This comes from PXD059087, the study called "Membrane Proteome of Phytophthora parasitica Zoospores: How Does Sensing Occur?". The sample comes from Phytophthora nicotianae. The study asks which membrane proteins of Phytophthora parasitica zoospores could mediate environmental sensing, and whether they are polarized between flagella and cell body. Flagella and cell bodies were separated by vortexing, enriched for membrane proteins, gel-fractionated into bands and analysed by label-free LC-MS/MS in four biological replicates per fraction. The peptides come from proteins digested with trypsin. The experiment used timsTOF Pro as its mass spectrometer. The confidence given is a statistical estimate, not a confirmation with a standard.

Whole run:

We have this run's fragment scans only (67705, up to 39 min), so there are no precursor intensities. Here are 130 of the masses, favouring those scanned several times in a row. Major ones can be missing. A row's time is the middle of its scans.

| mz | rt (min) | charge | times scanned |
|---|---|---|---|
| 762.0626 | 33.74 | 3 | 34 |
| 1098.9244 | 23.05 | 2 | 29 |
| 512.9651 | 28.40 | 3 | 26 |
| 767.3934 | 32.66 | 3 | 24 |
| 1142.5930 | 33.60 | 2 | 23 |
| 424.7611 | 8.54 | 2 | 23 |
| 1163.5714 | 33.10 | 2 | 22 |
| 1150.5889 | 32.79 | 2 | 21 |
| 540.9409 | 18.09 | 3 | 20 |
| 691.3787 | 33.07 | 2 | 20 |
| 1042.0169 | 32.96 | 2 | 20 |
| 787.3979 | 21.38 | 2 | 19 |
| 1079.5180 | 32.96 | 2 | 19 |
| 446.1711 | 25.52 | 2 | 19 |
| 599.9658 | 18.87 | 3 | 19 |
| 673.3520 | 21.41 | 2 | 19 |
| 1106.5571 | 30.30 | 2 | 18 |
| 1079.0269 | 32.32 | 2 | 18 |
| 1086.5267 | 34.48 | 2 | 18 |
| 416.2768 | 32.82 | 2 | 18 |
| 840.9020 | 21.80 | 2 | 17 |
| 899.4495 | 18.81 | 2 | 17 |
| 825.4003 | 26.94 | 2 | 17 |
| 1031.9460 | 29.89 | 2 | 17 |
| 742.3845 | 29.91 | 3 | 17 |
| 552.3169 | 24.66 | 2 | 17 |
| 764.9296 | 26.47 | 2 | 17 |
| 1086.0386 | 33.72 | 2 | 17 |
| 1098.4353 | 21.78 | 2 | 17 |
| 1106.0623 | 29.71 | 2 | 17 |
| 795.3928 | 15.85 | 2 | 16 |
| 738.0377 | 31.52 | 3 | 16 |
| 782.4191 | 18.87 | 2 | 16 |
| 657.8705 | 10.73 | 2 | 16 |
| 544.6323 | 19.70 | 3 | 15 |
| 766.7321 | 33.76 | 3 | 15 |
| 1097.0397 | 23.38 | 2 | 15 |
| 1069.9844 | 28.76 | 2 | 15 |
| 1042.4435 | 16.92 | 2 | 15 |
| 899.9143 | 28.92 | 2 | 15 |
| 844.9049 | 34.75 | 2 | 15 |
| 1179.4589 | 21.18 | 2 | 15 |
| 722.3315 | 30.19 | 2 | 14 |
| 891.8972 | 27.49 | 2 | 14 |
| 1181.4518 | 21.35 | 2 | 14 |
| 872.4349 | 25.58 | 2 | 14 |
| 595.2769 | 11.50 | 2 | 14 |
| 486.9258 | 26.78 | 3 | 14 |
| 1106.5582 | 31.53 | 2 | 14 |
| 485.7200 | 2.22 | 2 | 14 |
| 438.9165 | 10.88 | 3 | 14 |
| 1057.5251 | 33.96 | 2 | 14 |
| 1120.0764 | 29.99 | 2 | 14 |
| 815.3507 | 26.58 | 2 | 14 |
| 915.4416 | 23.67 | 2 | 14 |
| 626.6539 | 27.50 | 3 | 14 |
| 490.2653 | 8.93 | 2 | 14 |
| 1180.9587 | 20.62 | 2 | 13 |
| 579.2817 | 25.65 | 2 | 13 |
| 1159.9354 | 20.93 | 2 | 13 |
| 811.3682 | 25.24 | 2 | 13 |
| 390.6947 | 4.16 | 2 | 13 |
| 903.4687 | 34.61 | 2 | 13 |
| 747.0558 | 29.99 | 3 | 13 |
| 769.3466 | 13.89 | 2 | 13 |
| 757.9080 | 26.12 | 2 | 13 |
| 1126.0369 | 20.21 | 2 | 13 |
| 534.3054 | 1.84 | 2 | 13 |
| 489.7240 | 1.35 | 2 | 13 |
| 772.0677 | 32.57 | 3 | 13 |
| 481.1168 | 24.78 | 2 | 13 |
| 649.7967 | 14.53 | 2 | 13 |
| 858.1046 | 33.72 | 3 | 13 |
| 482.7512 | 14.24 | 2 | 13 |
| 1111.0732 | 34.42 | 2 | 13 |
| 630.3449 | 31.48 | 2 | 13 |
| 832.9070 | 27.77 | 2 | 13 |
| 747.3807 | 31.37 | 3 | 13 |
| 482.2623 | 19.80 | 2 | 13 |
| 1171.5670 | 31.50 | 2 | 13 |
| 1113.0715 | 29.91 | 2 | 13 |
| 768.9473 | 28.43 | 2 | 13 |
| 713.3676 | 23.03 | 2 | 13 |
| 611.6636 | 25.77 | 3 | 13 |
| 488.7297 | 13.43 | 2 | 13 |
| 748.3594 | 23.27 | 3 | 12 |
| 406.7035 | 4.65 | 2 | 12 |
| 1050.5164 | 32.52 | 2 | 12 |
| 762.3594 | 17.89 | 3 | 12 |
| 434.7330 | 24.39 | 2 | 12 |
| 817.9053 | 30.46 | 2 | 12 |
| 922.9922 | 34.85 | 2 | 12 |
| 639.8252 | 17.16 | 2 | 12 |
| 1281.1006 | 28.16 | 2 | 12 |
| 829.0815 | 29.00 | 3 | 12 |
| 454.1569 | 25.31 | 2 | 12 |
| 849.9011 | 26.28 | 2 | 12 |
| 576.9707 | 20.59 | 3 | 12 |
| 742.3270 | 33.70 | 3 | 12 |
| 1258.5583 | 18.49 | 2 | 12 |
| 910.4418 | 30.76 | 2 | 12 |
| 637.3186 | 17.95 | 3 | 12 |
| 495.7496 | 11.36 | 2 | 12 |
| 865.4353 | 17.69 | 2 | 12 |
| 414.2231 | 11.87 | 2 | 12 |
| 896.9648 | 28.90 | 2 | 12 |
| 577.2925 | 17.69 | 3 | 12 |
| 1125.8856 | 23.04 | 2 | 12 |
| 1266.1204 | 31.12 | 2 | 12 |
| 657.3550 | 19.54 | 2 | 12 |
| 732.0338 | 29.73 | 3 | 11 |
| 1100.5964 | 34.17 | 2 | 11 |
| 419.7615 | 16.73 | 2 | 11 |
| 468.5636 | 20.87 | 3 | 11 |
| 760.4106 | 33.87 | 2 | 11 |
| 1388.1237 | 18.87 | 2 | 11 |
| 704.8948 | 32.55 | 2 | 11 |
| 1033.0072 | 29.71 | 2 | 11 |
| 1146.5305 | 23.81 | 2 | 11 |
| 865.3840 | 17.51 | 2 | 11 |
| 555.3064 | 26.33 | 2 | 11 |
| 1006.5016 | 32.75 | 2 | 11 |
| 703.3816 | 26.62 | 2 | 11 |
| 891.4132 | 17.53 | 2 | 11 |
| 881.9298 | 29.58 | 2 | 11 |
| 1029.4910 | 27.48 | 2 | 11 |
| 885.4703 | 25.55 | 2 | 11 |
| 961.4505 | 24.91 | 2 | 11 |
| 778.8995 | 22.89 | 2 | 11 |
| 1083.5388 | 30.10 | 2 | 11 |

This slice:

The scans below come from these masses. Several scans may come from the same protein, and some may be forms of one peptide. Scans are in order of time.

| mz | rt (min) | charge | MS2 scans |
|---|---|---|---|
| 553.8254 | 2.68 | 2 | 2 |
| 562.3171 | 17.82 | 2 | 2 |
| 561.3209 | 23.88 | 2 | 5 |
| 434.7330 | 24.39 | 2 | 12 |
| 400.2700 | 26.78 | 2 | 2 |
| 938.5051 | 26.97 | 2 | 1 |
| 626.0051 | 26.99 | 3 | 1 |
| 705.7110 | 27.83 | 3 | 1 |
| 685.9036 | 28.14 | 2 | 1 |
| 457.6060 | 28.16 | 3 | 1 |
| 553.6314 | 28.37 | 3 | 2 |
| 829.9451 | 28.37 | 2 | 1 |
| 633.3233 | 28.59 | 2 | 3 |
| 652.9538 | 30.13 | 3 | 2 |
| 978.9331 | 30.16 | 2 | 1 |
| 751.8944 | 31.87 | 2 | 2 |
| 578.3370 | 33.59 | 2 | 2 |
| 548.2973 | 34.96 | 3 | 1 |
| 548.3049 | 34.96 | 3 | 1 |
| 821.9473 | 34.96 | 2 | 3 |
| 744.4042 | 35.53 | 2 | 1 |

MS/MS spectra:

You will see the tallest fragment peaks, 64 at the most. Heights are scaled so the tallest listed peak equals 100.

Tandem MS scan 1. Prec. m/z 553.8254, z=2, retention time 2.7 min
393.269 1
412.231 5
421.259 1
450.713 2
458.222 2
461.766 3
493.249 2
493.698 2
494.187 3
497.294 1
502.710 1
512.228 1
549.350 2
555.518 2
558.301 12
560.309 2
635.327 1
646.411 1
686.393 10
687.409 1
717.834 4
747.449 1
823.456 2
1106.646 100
Ions assigned: y5+ = 558.301, y6+ +K = 686.393, y7+ +H = 823.456, y7++ = 412.231, y8++ +V = 461.766, b4+ = 421.259, b5+ +K = 549.350, b6+ +P = 646.411, b7+ +T = 747.449, precursor+ = 1106.646
Likeliest peptide: IAVHKPTGQR
Assignment confidence: 0.99
Protein: CAMK/CAMK1 protein kinase (L914_04823, W2NUF9)

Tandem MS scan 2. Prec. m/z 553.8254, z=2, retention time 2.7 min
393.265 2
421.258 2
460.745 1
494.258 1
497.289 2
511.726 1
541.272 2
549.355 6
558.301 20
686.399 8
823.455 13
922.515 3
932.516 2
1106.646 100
Same precursor as scan 1 and at about the same time. Recurring here: scan 1's b4+, b5+, y5+, y6+ and y7+.
Ions assigned: y5+ = 558.301, y6+ +K = 686.399, y7+ +H = 823.455, y8+ +V = 922.515, y9++ +A = 497.289, b4+ = 421.258, b5+ +K = 549.355, b9+ = 932.516, y5-NH3+ = 541.272, a4+ = 393.265, precursor+ = 1106.646
Likeliest peptide: IAVHKPTGQR
Assignment confidence: 0.99
Protein: CAMK/CAMK1 protein kinase (L914_04823, W2NUF9)

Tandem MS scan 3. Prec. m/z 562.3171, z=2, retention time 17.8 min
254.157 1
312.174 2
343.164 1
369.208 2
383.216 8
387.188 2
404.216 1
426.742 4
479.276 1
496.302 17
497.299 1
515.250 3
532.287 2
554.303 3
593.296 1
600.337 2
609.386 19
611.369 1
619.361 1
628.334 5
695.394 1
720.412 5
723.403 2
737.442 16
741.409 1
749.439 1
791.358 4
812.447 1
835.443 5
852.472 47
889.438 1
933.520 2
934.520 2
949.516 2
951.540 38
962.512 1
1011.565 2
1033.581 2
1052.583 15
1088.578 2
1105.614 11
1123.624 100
Ions assigned: y2+ +HR = 312.174, y3+ +A = 383.216, y4+ +L = 496.302, y5+ +L = 609.386, y6+ +Q = 737.442, y7+ +D = 852.472, y7++ = 426.742, y8+ +V = 951.540, y9+ +T = 1052.583, b4+ = 387.188, b5+ +Q = 515.250, b6+ +L = 628.334, b7+ +L = 741.409, b8+ +A = 812.447, b9+ +H = 949.516, y4-NH3+ = 479.276, y6-NH3+ = 720.412, y7-NH3+ = 835.443, y8-H2O+ = 933.520, y8-NH3+ = 934.520, b7-H2O+ = 723.403, a6+ = 600.337, precursor+ = 1123.624, VDQ internal = 343.164
Likeliest peptide: ATVDQLLAHR
Assignment confidence: 0.99
Protein: CAMK/CAMK1 protein kinase (L914_04823, W2NUF9)

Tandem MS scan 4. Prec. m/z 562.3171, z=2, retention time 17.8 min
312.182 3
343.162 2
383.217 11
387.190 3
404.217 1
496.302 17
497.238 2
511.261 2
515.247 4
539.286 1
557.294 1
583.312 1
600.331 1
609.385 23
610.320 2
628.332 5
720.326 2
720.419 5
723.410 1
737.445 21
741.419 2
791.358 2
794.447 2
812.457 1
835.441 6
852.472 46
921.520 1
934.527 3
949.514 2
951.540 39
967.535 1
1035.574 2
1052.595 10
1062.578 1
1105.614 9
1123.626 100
Same precursor as scan 3 and at about the same time. Shared peaks include scan 3's y2+, y3+, y4+, y5+, y6+, y7+, y8+ and y9+.
Ions assigned: y2+ +HR = 312.182, y3+ +A = 383.217, y4+ +L = 496.302, y5+ +L = 609.385, y6+ +Q = 737.445, y7+ +D = 852.472, y8+ +V = 951.540, y9+ +T = 1052.595, b4+ = 387.190, b5+ +Q = 515.247, b6+ +L = 628.332, b7+ +L = 741.419, b8+ +A = 812.457, b9+ +H = 949.514, y6-NH3+ = 720.419, y7-NH3+ = 835.441, y9-NH3+ = 1035.574, b5-H2O+ = 497.238, b6-H2O+ = 610.320, b7-H2O+ = 723.410, b8-H2O+ = 794.447, a9+ = 921.520, precursor+ = 1123.626, VDQ internal = 343.162
Likeliest peptide: ATVDQLLAHR
Assignment confidence: 0.99
Protein: CAMK/CAMK1 protein kinase (L914_04823, W2NUF9)

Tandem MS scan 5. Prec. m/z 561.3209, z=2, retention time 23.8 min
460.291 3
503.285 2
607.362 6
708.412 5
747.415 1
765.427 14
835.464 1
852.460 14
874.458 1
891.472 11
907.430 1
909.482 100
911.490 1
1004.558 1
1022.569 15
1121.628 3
Ions assigned: y4+ = 460.291, y5+ +F = 607.362, y6+ +T = 708.412, y7+ +G = 765.427, y8+ +S = 852.460, y9+ +G = 909.482, y10+ +I = 1022.569, y7-H2O+ = 747.415, y9-H2O+ = 891.472, y10-H2O+ = 1004.558
Likeliest peptide: VIGSGTFSVVR
Assignment confidence: 0.99
Protein: CAMK/CAMK1 protein kinase (L914_04823, W2NUF9)

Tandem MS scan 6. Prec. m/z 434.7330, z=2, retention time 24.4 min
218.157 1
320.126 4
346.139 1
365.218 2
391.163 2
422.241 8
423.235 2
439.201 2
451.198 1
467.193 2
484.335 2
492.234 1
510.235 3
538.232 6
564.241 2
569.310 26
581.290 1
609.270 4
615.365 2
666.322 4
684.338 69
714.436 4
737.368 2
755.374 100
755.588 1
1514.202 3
Ions assigned: y3+ +FAK = 365.218, y4+ +G = 422.241, y5+ +F = 569.310, y6+ +D = 684.338, y7+ +A = 755.374, y6-H2O+ = 666.322, y7-H2O+ = 737.368, DFG internal = 320.126, ADFG internal = 391.163, DFGF internal = 467.193
Likeliest peptide: LADFGFAK
Assignment confidence: 0.99
Protein: CAMK/CAMK1 protein kinase (L914_04823, W2NUF9)

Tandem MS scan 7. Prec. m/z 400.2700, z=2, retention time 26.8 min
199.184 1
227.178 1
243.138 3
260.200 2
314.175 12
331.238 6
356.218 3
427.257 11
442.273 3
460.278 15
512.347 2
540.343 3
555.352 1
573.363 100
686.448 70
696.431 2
Ions assigned: y2+ +IK = 260.200, y3+ +A = 331.238, y4+ +E = 460.278, y5+ +L = 573.363, y6+ +L = 686.448, b2+ +LL = 227.178, b5+ +LEA = 540.343, y4-H2O+ = 442.273, y5-H2O+ = 555.352, a2+ = 199.184, a5+ = 512.347, LE internal = 243.138, LEA internal = 314.175, LLE internal = 356.218, LLEA internal = 427.257
Likeliest peptide: LLLEAIK
Assignment confidence: 0.98
Protein: CAMK/CAMK1 protein kinase (L914_04823, W2NUF9)

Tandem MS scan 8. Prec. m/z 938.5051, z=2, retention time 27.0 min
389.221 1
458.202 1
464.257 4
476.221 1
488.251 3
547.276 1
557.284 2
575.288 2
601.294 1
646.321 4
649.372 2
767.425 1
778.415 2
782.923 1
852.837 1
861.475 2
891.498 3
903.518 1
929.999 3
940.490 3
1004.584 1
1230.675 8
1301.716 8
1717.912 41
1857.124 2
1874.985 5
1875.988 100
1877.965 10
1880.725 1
Ions assigned: y4+ = 464.257, y6+ +GK = 649.372, y7+ +E = 778.415, y8+ +L = 891.498, y9+ +I = 1004.584, y11+ +PE = 1230.675, y12+ +A = 1301.716, y16+ = 1717.912, b5+ = 476.221, b6+ +V = 575.288, b7+ +A = 646.321, b5-H2O+ = 458.202, b6-H2O+ = 557.284, precursor-NH3++ = 929.999, precursor+ = 1875.988, KPY internal = 389.221, PGYVA internal = 488.251
Likeliest peptide: GTPGYVAPEILEGKPYGK
Assignment confidence: 0.99
Protein: CAMK/CAMK1 protein kinase (L914_04823, W2NUF9)

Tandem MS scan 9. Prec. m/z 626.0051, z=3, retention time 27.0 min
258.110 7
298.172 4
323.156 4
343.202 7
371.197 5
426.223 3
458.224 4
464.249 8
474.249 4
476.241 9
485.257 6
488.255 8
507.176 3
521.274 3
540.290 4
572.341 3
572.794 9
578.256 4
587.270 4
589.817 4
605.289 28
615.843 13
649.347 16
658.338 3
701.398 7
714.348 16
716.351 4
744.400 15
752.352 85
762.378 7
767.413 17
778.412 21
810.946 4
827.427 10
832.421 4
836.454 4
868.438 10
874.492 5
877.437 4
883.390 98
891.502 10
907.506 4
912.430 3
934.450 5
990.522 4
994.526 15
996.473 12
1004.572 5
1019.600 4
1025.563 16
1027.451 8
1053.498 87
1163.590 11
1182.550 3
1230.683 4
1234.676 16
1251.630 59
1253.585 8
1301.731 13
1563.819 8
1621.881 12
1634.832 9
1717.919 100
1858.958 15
Same neutral mass as scan 8, in a different charge state and at about the same time. The peaks in common include that scan's y4+, y7+, y8+, y9+, y11+, y12+ and y16+.
Ions assigned: y4+ = 464.249, y7+ +EGK = 778.412, y8+ +L = 891.502, y9+ +I = 1004.572, y11+ +PE = 1230.683, y11++ = 615.843, y12+ +A = 1301.731, y14+ +YV = 1563.819, y15++ +G = 810.946, y16+ +P = 1717.919, PGYVA internal = 488.255
Likeliest peptide: GTPGYVAPEILEGKPYGK
Assignment confidence: 0.98
Protein: CAMK/CAMK1 protein kinase (L914_04823, W2NUF9)

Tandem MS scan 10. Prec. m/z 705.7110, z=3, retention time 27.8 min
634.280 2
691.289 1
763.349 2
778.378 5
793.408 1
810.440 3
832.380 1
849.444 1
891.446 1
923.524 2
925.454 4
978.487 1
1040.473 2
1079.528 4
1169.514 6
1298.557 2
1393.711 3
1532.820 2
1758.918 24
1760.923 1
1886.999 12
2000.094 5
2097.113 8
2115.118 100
Ions assigned: y7+ = 763.349, y8+ +K = 891.446, y9+ +S = 978.487, y10+ +T = 1079.528, y14+ = 1532.820, y16+ +PE = 1758.918, y17+ +K = 1886.999, y18+ +L = 2000.094, b7+ = 810.440, b8+ +L = 923.524, b15++ = 849.444, b7-NH3+ = 793.408, precursor+ = 2115.118
Likeliest peptide: DLKPENLLLTSKDDDASIK
Assignment confidence: 0.99
Protein: CAMK/CAMK1 protein kinase (L914_04823, W2NUF9)
Further peaks fit a co-eluting peptide: IEEDFGSLDQMK [z=2] - y7+ = 778.378, y8+ = 925.454, y9+ = 1040.473, y10+ = 1169.514, y11+ = 1298.557

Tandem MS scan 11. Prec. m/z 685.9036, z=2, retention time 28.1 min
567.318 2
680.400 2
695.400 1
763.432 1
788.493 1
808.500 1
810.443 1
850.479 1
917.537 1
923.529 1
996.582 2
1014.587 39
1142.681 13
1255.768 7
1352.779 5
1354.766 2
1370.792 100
Relative to scan 10, this peptide measures about 744.32 Da lighter. Recurring here: scan 10's b7+ and b8+. Shifted by that mass: that scan's y14+ to 788.493 (y7+ here), y16+ to 1014.587 (y9+ here), y17+ to 1142.681 (y10+ here), y18+ to 1255.768 (y11+ here).
Ions assigned: y7+ = 788.493, y8+ +E = 917.537, y9+ +P = 1014.587, y10+ +K = 1142.681, y11+ +L = 1255.768, b7+ = 810.443, b8+ +L = 923.529, y9-H2O+ = 996.582, precursor+ = 1370.792, PENLL internal = 567.318, PENLLL internal = 680.400
Likeliest peptide: DLKPENLLLTSK
Assignment confidence: 0.99
Protein: CAMK/CAMK1 protein kinase (L914_04823, W2NUF9)

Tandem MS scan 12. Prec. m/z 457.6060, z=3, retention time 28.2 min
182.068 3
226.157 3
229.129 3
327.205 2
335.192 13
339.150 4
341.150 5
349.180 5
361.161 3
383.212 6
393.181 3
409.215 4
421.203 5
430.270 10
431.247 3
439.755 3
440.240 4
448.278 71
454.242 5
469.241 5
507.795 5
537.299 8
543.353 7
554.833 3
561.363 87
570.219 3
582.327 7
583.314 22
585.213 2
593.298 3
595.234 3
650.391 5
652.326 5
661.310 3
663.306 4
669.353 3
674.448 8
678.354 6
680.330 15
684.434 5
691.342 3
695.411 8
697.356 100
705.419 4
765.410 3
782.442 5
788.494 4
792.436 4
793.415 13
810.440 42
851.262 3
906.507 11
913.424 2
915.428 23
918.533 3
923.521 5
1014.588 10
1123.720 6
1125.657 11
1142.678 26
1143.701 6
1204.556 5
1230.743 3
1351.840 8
The same neutral mass as scan 11, at another charge and at about the same time. Recurring here: scan 11's b7+, b8+, y7+, y9+ and y10+.
Ions assigned: y3+ +TSK = 335.192, y4+ +L = 448.278, y5+ +L = 561.363, y6+ +L = 674.448, y7+ +N = 788.494, y9+ +PE = 1014.588, y9++ = 507.795, y10+ +K = 1142.678, b5+ = 583.314, b6+ +N = 697.356, b6++ = 349.180, b7+ +L = 810.440, b8+ +L = 923.521, y4-H2O+ = 430.270, y4-NH3+ = 431.247, y5-H2O+ = 543.353, y10-NH3+ = 1125.657, b6-NH3+ = 680.330, b7-H2O+ = 792.436, b7-NH3+ = 793.415, b8-NH3+ = 906.507, a7+ = 782.442, KP internal = 226.157, PEN internal = 341.150, KPEN internal = 469.241
Likeliest peptide: DLKPENLLLTSK
Assignment confidence: 0.99
Protein: CAMK/CAMK1 protein kinase (L914_04823, W2NUF9)

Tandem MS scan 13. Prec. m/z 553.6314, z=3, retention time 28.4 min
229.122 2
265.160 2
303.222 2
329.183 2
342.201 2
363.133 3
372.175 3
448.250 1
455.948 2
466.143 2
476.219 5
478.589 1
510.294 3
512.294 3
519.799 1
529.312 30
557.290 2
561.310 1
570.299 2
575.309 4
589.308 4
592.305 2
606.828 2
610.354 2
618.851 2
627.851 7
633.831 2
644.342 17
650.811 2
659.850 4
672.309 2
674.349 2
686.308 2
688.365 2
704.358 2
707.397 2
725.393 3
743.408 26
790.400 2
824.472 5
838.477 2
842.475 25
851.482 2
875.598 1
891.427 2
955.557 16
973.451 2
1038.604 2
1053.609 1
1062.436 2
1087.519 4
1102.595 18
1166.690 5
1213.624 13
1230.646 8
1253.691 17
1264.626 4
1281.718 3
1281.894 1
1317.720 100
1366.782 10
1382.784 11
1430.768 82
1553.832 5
Ions assigned: y4+ = 529.312, y4++ = 265.160, y5+ +D = 644.342, y6+ +V = 743.408, y7+ +V = 842.475, y8+ +L = 955.557, y9+ +M[Oxidation] = 1102.595, y10+ +Q = 1230.646, y12+ +IS = 1430.768, b2+ +DL = 229.122, b3+ +I = 342.201, b5+ +SQ = 557.290, y6-H2O+ = 725.393, y7-H2O+ = 824.472, y10-NH3+ = 1213.624, y10-H2O++ = 606.828, y11-CH4SO+ = 1253.691, b6-H2O+ = 686.308, ISQ internal = 329.183, SQM[Oxidation] internal = 363.133, ISQM[Oxidation] internal = 476.219
Likeliest peptide: DLISQM[Oxidation]LVVDPEKR
Assignment confidence: 0.99
Protein: CAMK/CAMK1 protein kinase (L914_04823, W2NUF9)

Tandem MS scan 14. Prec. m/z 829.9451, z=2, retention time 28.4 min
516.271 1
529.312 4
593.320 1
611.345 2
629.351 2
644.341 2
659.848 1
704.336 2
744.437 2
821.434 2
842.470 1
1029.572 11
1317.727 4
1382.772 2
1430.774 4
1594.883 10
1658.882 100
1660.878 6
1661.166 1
The same neutral mass as scan 13, in a different charge state and at about the same time. Shared peaks include scan 13's y4+, y5+, y7+ and y12+.
Ions assigned: y4+ = 529.312, y5+ +D = 644.341, y7+ +VV = 842.470, y12+ = 1430.774, b6+ = 704.336, precursor-NH3++ = 821.434, precursor+ = 1658.882
Likeliest peptide: DLISQM[Oxidation]LVVDPEKR
Assignment confidence: 0.90
Protein: CAMK/CAMK1 protein kinase (L914_04823, W2NUF9)

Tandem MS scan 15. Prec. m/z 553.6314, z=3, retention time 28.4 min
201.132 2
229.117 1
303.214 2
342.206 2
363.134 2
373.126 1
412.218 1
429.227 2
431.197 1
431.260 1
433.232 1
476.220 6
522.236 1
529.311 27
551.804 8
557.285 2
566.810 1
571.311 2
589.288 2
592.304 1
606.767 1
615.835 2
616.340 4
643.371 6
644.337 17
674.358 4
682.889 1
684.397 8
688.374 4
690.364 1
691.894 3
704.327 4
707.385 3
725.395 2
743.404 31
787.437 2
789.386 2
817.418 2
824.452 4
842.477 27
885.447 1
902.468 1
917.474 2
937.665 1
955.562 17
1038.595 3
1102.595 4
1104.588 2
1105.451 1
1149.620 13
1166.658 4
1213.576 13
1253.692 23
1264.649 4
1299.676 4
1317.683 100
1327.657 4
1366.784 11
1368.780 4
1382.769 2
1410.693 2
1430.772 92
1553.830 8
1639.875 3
The same precursor as scan 13 and at about the same time. The peaks in common include scan 13's b5+, y4+, y5+, y6+, y7+, y8+, y9+ and y12+.
Ions assigned: y2+ +KR = 303.214, y4+ +PE = 529.311, y5+ +D = 644.337, y6+ +V = 743.404, y7+ +V = 842.477, y8+ +L = 955.562, y9+ +M[Oxidation] = 1102.595, y9++ = 551.804, y10++ +Q = 615.835, y11+ +S = 1317.683, y12+ +I = 1430.772, b2+ +DL = 229.117, b3+ +I = 342.206, b4+ +S = 429.227, b5+ +Q = 557.285, b6+ +M[Oxidation] = 704.327, b7+ +L = 817.418, y6-H2O+ = 725.395, y7-H2O+ = 824.452, y9-CH4SO+ = 1038.595, y10-CH4SO+ = 1166.658, y11-CH4SO+ = 1253.692, y11-H2O+ = 1299.676, y12-NH3++ = 707.385, SQM[Oxidation] internal = 363.134, ISQM[Oxidation] internal = 476.220
Likeliest peptide: DLISQM[Oxidation]LVVDPEKR
Assignment confidence: 0.99
Protein: CAMK/CAMK1 protein kinase (L914_04823, W2NUF9)

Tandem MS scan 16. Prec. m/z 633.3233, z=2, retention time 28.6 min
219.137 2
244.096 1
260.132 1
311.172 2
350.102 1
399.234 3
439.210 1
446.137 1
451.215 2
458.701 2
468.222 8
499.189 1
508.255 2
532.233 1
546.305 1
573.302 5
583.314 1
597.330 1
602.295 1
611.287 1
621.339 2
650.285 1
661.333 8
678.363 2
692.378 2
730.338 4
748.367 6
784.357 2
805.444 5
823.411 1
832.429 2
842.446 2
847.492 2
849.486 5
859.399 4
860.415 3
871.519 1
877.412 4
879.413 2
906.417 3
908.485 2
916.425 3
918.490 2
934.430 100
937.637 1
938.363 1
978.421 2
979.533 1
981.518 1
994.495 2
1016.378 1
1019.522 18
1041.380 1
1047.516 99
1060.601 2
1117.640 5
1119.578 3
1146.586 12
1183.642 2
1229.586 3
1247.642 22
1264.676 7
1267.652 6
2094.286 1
Ions assigned: y2+ +VT = 219.137, b3+ +RIE = 399.234, b4+ +F = 546.305, b5+ +D = 661.333, b6+ +S = 748.367, b7+ +E = 877.412, b7++ = 439.210, b8+ +G = 934.430, b9+ +L = 1047.516, b10+ +V = 1146.586, b7-H2O+ = 859.399, b8-H2O+ = 916.425, a9+ = 1019.522
Likeliest peptide: RIEFDSEGLVT
Assignment confidence: 0.99
Protein: CAMK/CAMK1 protein kinase (L914_04823, W2NUF9)

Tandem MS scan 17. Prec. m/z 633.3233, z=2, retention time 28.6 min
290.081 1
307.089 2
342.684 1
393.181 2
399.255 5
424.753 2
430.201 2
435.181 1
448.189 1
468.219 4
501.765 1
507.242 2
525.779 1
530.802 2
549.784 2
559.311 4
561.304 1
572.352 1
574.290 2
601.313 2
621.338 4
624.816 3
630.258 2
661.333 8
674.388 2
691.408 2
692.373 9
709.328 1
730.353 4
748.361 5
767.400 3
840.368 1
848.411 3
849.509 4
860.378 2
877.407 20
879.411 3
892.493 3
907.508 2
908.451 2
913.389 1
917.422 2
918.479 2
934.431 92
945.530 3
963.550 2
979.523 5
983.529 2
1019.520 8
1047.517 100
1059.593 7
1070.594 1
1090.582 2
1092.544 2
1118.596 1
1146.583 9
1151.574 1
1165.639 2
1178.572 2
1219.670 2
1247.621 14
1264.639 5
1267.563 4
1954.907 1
The same precursor as scan 16 and at about the same time. Recurring here: that scan's b5+, b6+, b7+, b8+, b9+ and b10+.
Ions assigned: b5+ = 661.333, b6+ +S = 748.361, b7+ +E = 877.407, b8+ +G = 934.431, b9+ +L = 1047.517, b10+ +V = 1146.583, b6-H2O+ = 730.353, b7-NH3+ = 860.378, b7-H2O++ = 430.201, a9+ = 1019.520, precursor-NH3++ = 624.816
Likeliest peptide: RIEFDSEGLVT
Assignment confidence: 0.99
Protein: CAMK/CAMK1 protein kinase (L914_04823, W2NUF9)

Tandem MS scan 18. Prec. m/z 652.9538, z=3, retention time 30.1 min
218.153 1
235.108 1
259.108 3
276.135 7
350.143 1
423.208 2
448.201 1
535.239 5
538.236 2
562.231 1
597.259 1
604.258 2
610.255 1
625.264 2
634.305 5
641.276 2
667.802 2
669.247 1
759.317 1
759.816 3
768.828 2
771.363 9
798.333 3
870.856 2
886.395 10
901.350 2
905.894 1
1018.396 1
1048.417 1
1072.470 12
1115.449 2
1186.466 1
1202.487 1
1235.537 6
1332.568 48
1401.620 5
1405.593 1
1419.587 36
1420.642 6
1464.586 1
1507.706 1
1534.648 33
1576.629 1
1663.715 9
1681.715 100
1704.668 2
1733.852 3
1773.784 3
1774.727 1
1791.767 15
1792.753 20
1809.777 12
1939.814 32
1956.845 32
Ions assigned: y2+ +AK = 218.153, y4+ +DD = 448.201, y5+ +S = 535.239, y6+ +V = 634.305, y7+ +H = 771.363, y8+ +D = 886.395, y9+ +W = 1072.470, y10+ +Y = 1235.537, y11+ +P = 1332.568, y13+ +DS = 1534.648, y14+ +F = 1681.715, y15+ +Q = 1809.777, b2+ +FQ = 276.135, b3+ +F = 423.208, b4+ +D = 538.236, b5+ +S = 625.264, b9+ = 1186.466, y12-H2O+ = 1401.620, y13-NH3++ = 759.317, y14-H2O+ = 1663.715, y15-H2O+ = 1791.767, b2-NH3+ = 259.108, b11-NH3+ = 1405.593, b15-H2O+ = 1792.753, precursor+ = 1956.845, PYWD internal = 562.231
Likeliest peptide: FQFDSPYWDHVSDDAK
Assignment confidence: 0.99
Protein: CAMK/CAMK1 protein kinase (L914_04823, W2NUF9)

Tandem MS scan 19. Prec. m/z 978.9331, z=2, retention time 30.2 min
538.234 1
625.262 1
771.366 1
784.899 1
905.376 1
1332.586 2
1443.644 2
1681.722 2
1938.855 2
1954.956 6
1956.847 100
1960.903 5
Same neutral mass as scan 18, in a different charge state and at about the same time. The peaks in common include scan 18's b4+, b5+, y7+, y11+ and y14+.
Ions assigned: y7+ = 771.366, y11+ = 1332.586, y14+ +FDS = 1681.722, b4+ = 538.234, b5+ +S = 625.262, precursor+ = 1956.847
Likeliest peptide: FQFDSPYWDHVSDDAK
Assignment confidence: 0.90
Protein: CAMK/CAMK1 protein kinase (L914_04823, W2NUF9)

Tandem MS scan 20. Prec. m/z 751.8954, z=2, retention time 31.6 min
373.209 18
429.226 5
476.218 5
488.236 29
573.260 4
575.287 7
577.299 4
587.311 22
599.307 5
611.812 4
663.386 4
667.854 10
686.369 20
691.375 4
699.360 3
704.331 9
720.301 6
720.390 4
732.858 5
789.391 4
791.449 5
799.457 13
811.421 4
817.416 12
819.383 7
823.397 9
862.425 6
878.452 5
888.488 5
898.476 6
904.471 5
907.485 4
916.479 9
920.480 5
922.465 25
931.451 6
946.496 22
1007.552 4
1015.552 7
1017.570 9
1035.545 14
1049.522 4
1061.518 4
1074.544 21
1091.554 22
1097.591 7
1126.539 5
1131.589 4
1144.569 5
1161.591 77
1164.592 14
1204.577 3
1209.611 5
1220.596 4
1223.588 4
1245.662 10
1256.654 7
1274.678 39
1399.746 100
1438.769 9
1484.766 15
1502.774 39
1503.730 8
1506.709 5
Against scan 13, this peptide measures about 156.10 Da lighter. Shifted by that mass: scan 13's y4+ to 373.209 (y3+ here), y5+ to 488.236 (y4+ here), y6+ to 587.311 (y5+ here), y7+ to 686.369 (y6+ here), y8+ to 799.457 (y7+ here).
Ions assigned: y3+ +PEK = 373.209, y4+ +D = 488.236, y5+ +V = 587.311, y6+ +V = 686.369, y7+ +L = 799.457, y8+ +M[Oxidation] = 946.496, y9+ +Q = 1074.544, y10+ +S = 1161.591, y11+ +I = 1274.678, b4+ = 429.226, b6+ +QM[Oxidation] = 704.331, b7+ +L = 817.416, b8+ +V = 916.479, b9+ +V = 1015.552, y10-CH4SO+ = 1097.591, y10-NH3+ = 1144.569, y11-H2O+ = 1256.654, b8-H2O+ = 898.476, b11-H2O+ = 1209.611, a8+ = 888.488, precursor+ = 1502.774, ISQM[Oxidation] internal = 476.218
Likeliest peptide: DLISQM[Oxidation]LVVDPEK
Assignment confidence: 0.99
Protein: CAMK/CAMK1 protein kinase (L914_04823, W2NUF9)

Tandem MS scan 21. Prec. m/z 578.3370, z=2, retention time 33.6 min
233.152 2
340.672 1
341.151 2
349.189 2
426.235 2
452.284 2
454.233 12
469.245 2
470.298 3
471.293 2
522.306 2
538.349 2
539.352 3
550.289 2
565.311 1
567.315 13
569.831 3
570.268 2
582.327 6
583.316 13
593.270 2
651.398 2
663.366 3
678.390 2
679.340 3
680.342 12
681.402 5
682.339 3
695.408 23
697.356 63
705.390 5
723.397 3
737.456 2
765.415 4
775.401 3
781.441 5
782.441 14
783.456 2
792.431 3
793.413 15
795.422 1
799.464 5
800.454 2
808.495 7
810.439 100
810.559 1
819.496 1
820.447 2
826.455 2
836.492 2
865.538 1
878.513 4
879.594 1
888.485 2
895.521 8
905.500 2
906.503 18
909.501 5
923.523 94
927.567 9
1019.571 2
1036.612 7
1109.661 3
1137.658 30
Compared with scan 11, this peptide measures about 215.13 Da lighter. The peaks in common include scan 11's b7+ and b8+. Shifted by that mass: that scan's y9+ to 799.464 (y7+ here), y10+ to 927.567 (y8+ here).
Ions assigned: y2+ +LT = 233.152, y7+ = 799.464, y8+ +K = 927.567, b5+ = 583.316, b6+ +N = 697.356, b6++ = 349.189, b7+ +L = 810.439, b8+ +L = 923.523, b9+ +L = 1036.612, y7-H2O+ = 781.441, y7-NH3+ = 782.441, b5-H2O+ = 565.311, b6-H2O+ = 679.340, b6-NH3+ = 680.342, b6-NH3++ = 340.672, b7-H2O+ = 792.431, b7-NH3+ = 793.413, b8-H2O+ = 905.500, b8-NH3+ = 906.503, b9-NH3+ = 1019.571, precursor-NH3++ = 569.831, PEN internal = 341.151, PENL internal = 454.233, KPEN internal = 469.245, PENLL internal = 567.315
Likeliest peptide: DLKPENLLLT
Assignment confidence: 0.60
Competing matches: DLKPENILLT (confidence 0.10); DLKPENLLIT (confidence 0.10); DIKPENILIT (confidence 0.10)
Leucine and isoleucine cannot be told apart here.
Protein: CAMK/CAMK1 protein kinase (L914_04823, W2NUF9)

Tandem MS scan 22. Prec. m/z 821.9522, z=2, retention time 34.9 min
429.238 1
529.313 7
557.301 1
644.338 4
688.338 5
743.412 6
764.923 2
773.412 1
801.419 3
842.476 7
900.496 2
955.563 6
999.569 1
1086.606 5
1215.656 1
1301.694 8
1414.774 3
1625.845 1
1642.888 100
Relative to scan 13, this peptide measures about 15.98 Da lighter. Recurring here: scan 13's b5+, y4+, y5+, y6+, y7+ and y8+. Shifted by that mass: scan 13's y9+ to 1086.606, y12+ to 1414.774.
Ions assigned: y4+ = 529.313, y5+ +D = 644.338, y6+ +V = 743.412, y7+ +V = 842.476, y8+ +L = 955.563, y9+ +M = 1086.606, y11+ +SQ = 1301.694, y12+ +I = 1414.774, b4+ = 429.238, b5+ +Q = 557.301, b6+ +M = 688.338, b7+ +L = 801.419, b8+ +V = 900.496, b9+ +V = 999.569, precursor+ = 1642.888
Likeliest peptide: DLISQMLVVDPEKR
Assignment confidence: 0.99
Protein: CAMK/CAMK1 protein kinase (L914_04823, W2NUF9)

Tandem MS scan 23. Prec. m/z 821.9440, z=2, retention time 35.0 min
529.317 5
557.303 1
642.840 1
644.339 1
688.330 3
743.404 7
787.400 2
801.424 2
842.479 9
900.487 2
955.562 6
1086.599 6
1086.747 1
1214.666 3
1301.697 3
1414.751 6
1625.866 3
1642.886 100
The same precursor as scan 22 and at about the same time. Recurring here: that scan's y4+, y5+, y6+, y7+, y8+, y9+, y11+ and y12+.
Ions assigned: y4+ = 529.317, y5+ +D = 644.339, y6+ +V = 743.404, y7+ +V = 842.479, y8+ +L = 955.562, y9+ +M = 1086.599, y10+ +Q = 1214.666, y11+ +S = 1301.697, y12+ +I = 1414.751, b5+ = 557.303, b6+ +M = 688.330, b7+ +L = 801.424, b8+ +V = 900.487, y11-NH3++ = 642.840, precursor+ = 1642.886
Likeliest peptide: DLISQMLVVDPEKR
Assignment confidence: 0.99
Protein: CAMK/CAMK1 protein kinase (L914_04823, W2NUF9)

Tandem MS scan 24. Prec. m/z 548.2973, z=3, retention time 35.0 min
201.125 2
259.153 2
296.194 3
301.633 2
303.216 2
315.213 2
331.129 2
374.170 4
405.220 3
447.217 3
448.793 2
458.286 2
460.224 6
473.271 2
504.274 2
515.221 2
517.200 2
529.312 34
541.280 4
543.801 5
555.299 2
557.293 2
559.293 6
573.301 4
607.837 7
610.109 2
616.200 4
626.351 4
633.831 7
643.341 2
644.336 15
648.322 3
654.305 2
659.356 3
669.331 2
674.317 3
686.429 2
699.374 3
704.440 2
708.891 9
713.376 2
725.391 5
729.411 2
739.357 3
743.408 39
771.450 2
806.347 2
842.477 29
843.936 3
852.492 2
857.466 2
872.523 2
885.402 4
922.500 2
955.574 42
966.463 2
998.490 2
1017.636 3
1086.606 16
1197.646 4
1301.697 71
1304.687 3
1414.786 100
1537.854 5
Same neutral mass as scan 23, in a different charge state and at about the same time. The peaks in common include that scan's b5+, y4+, y5+, y6+, y7+, y8+, y9+ and y11+.
Ions assigned: y2+ +KR = 303.216, y4+ +PE = 529.312, y5+ +D = 644.336, y6+ +V = 743.408, y7+ +V = 842.477, y8+ +L = 955.574, y9+ +M = 1086.606, y9++ = 543.801, y10++ +Q = 607.837, y11+ +S = 1301.697, y12+ +I = 1414.786, b5+ = 557.293, y6-H2O+ = 725.391, y10-NH3+ = 1197.646, y12-NH3++ = 699.374, a2+ = 201.125, ISQM internal = 460.224
Likeliest peptide: DLISQMLVVDPEKR
Assignment confidence: 0.99
Protein: CAMK/CAMK1 protein kinase (L914_04823, W2NUF9)

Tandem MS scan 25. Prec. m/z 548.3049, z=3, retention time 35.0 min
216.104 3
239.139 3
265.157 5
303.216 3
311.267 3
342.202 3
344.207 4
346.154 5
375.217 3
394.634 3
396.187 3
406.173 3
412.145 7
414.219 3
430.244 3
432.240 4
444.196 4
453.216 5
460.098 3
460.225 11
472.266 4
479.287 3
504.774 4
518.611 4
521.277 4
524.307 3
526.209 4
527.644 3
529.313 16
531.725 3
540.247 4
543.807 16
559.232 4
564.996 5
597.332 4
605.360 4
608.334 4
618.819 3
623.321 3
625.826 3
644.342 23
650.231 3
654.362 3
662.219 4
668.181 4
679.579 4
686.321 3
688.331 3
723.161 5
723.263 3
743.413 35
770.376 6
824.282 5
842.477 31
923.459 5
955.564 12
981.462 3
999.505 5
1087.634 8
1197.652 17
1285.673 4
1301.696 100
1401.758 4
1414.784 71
Same neutral mass as scan 22, in a different charge state and at about the same time. Shared peaks include that scan's b6+, y4+, y5+, y6+, y7+, y8+, y11+ and y12+.
Ions assigned: y2+ +KR = 303.216, y4+ +PE = 529.313, y4++ = 265.157, y5+ +D = 644.342, y6+ +V = 743.413, y7+ +V = 842.477, y8+ +L = 955.564, y9++ +M = 543.807, y11+ +SQ = 1301.696, y12+ +I = 1414.784, y12+++ = 472.266, b3+ +DLI = 342.202, b6+ +SQM = 688.331, ISQM internal = 460.225
Likeliest peptide: DLISQMLVVDPEKR
Assignment confidence: 0.99
Protein: CAMK/CAMK1 protein kinase (L914_04823, W2NUF9)

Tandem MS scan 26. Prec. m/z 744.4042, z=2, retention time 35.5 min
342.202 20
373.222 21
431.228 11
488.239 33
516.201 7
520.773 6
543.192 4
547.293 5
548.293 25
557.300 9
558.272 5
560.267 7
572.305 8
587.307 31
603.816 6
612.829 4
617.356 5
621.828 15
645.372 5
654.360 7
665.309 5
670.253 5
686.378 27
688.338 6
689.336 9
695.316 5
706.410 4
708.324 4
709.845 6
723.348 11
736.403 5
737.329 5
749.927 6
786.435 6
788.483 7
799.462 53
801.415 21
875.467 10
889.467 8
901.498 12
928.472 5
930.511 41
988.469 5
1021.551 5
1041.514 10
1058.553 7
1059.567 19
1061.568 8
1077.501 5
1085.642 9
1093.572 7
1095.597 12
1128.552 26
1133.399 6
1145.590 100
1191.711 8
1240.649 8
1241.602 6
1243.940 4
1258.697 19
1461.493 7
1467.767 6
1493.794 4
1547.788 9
Ions assigned: y4+ = 488.239, y5+ +V = 587.307, y6+ +V = 686.378, y7+ +L = 799.462, y8+ +M = 930.511, y9+ +Q = 1058.553, y10+ +S = 1145.590, y11+ +I = 1258.697, b3+ +DLI = 342.202, b5+ +SQ = 557.300, b6+ +M = 688.338, b7+ +L = 801.415, y9-NH3+ = 1041.514, y9-H2O++ = 520.773, y10-NH3+ = 1128.552, y11-H2O+ = 1240.649, b6+ iso1 = 689.336
Likeliest peptide: DLISQMLVVDPEK with an M+1 precursor
Assignment confidence: 0.99
Protein: CAMK/CAMK1 protein kinase (L914_04823, W2NUF9)

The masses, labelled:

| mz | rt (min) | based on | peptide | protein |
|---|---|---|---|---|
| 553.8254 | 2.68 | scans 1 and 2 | IAVHKPTGQR | CAMK/CAMK1 protein kinase (W2NUF9) |
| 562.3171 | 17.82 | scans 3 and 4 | ATVDQLLAHR | CAMK/CAMK1 protein kinase (W2NUF9) |
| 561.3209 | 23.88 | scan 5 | VIGSGTFSVVR | CAMK/CAMK1 protein kinase (W2NUF9) |
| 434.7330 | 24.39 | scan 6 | LADFGFAK | CAMK/CAMK1 protein kinase (W2NUF9) |
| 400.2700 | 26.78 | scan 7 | LLLEAIK | CAMK/CAMK1 protein kinase (W2NUF9) |
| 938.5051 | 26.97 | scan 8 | GTPGYVAPEILEGKPYGK | CAMK/CAMK1 protein kinase (W2NUF9) |
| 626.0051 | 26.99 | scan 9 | GTPGYVAPEILEGKPYGK | CAMK/CAMK1 protein kinase (W2NUF9) |
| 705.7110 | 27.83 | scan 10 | DLKPENLLLTSKDDDASIK | CAMK/CAMK1 protein kinase (W2NUF9) |
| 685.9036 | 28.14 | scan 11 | DLKPENLLLTSK | CAMK/CAMK1 protein kinase (W2NUF9) |
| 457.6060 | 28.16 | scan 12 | DLKPENLLLTSK | CAMK/CAMK1 protein kinase (W2NUF9) |
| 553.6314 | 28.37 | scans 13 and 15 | DLISQM[Oxidation]LVVDPEKR | CAMK/CAMK1 protein kinase (W2NUF9) |
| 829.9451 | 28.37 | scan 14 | DLISQM[Oxidation]LVVDPEKR | CAMK/CAMK1 protein kinase (W2NUF9) |
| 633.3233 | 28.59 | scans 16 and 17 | RIEFDSEGLVT | CAMK/CAMK1 protein kinase (W2NUF9) |
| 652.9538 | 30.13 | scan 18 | FQFDSPYWDHVSDDAK | CAMK/CAMK1 protein kinase (W2NUF9) |
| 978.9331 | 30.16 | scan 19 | FQFDSPYWDHVSDDAK | CAMK/CAMK1 protein kinase (W2NUF9) |
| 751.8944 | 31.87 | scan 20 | DLISQM[Oxidation]LVVDPEK | CAMK/CAMK1 protein kinase (W2NUF9) |
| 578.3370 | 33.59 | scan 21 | DLKPENLLLT (I or L uncertain) | CAMK/CAMK1 protein kinase (W2NUF9) |
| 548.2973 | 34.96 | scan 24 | DLISQMLVVDPEKR | CAMK/CAMK1 protein kinase (W2NUF9) |
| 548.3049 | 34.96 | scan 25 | DLISQMLVVDPEKR | CAMK/CAMK1 protein kinase (W2NUF9) |
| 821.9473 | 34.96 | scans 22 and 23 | DLISQMLVVDPEKR | CAMK/CAMK1 protein kinase (W2NUF9) |
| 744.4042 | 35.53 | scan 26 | DLISQMLVVDPEK with an M+1 precursor | CAMK/CAMK1 protein kinase (W2NUF9) |

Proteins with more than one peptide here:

- Scans 1, 2, 3, 4, 5, 6, 7, 8, 9, 10, 11, 12, 13, 14, 15, 16, 17, 18, 19, 20, 21, 22, 23, 24, 25 and 26: 13 peptides of CAMK/CAMK1 protein kinase (L914_04823, W2NUF9). These scans cover residues 52-72, 152-158, 169-206, 209-226 and 264-303 of its 385 residues.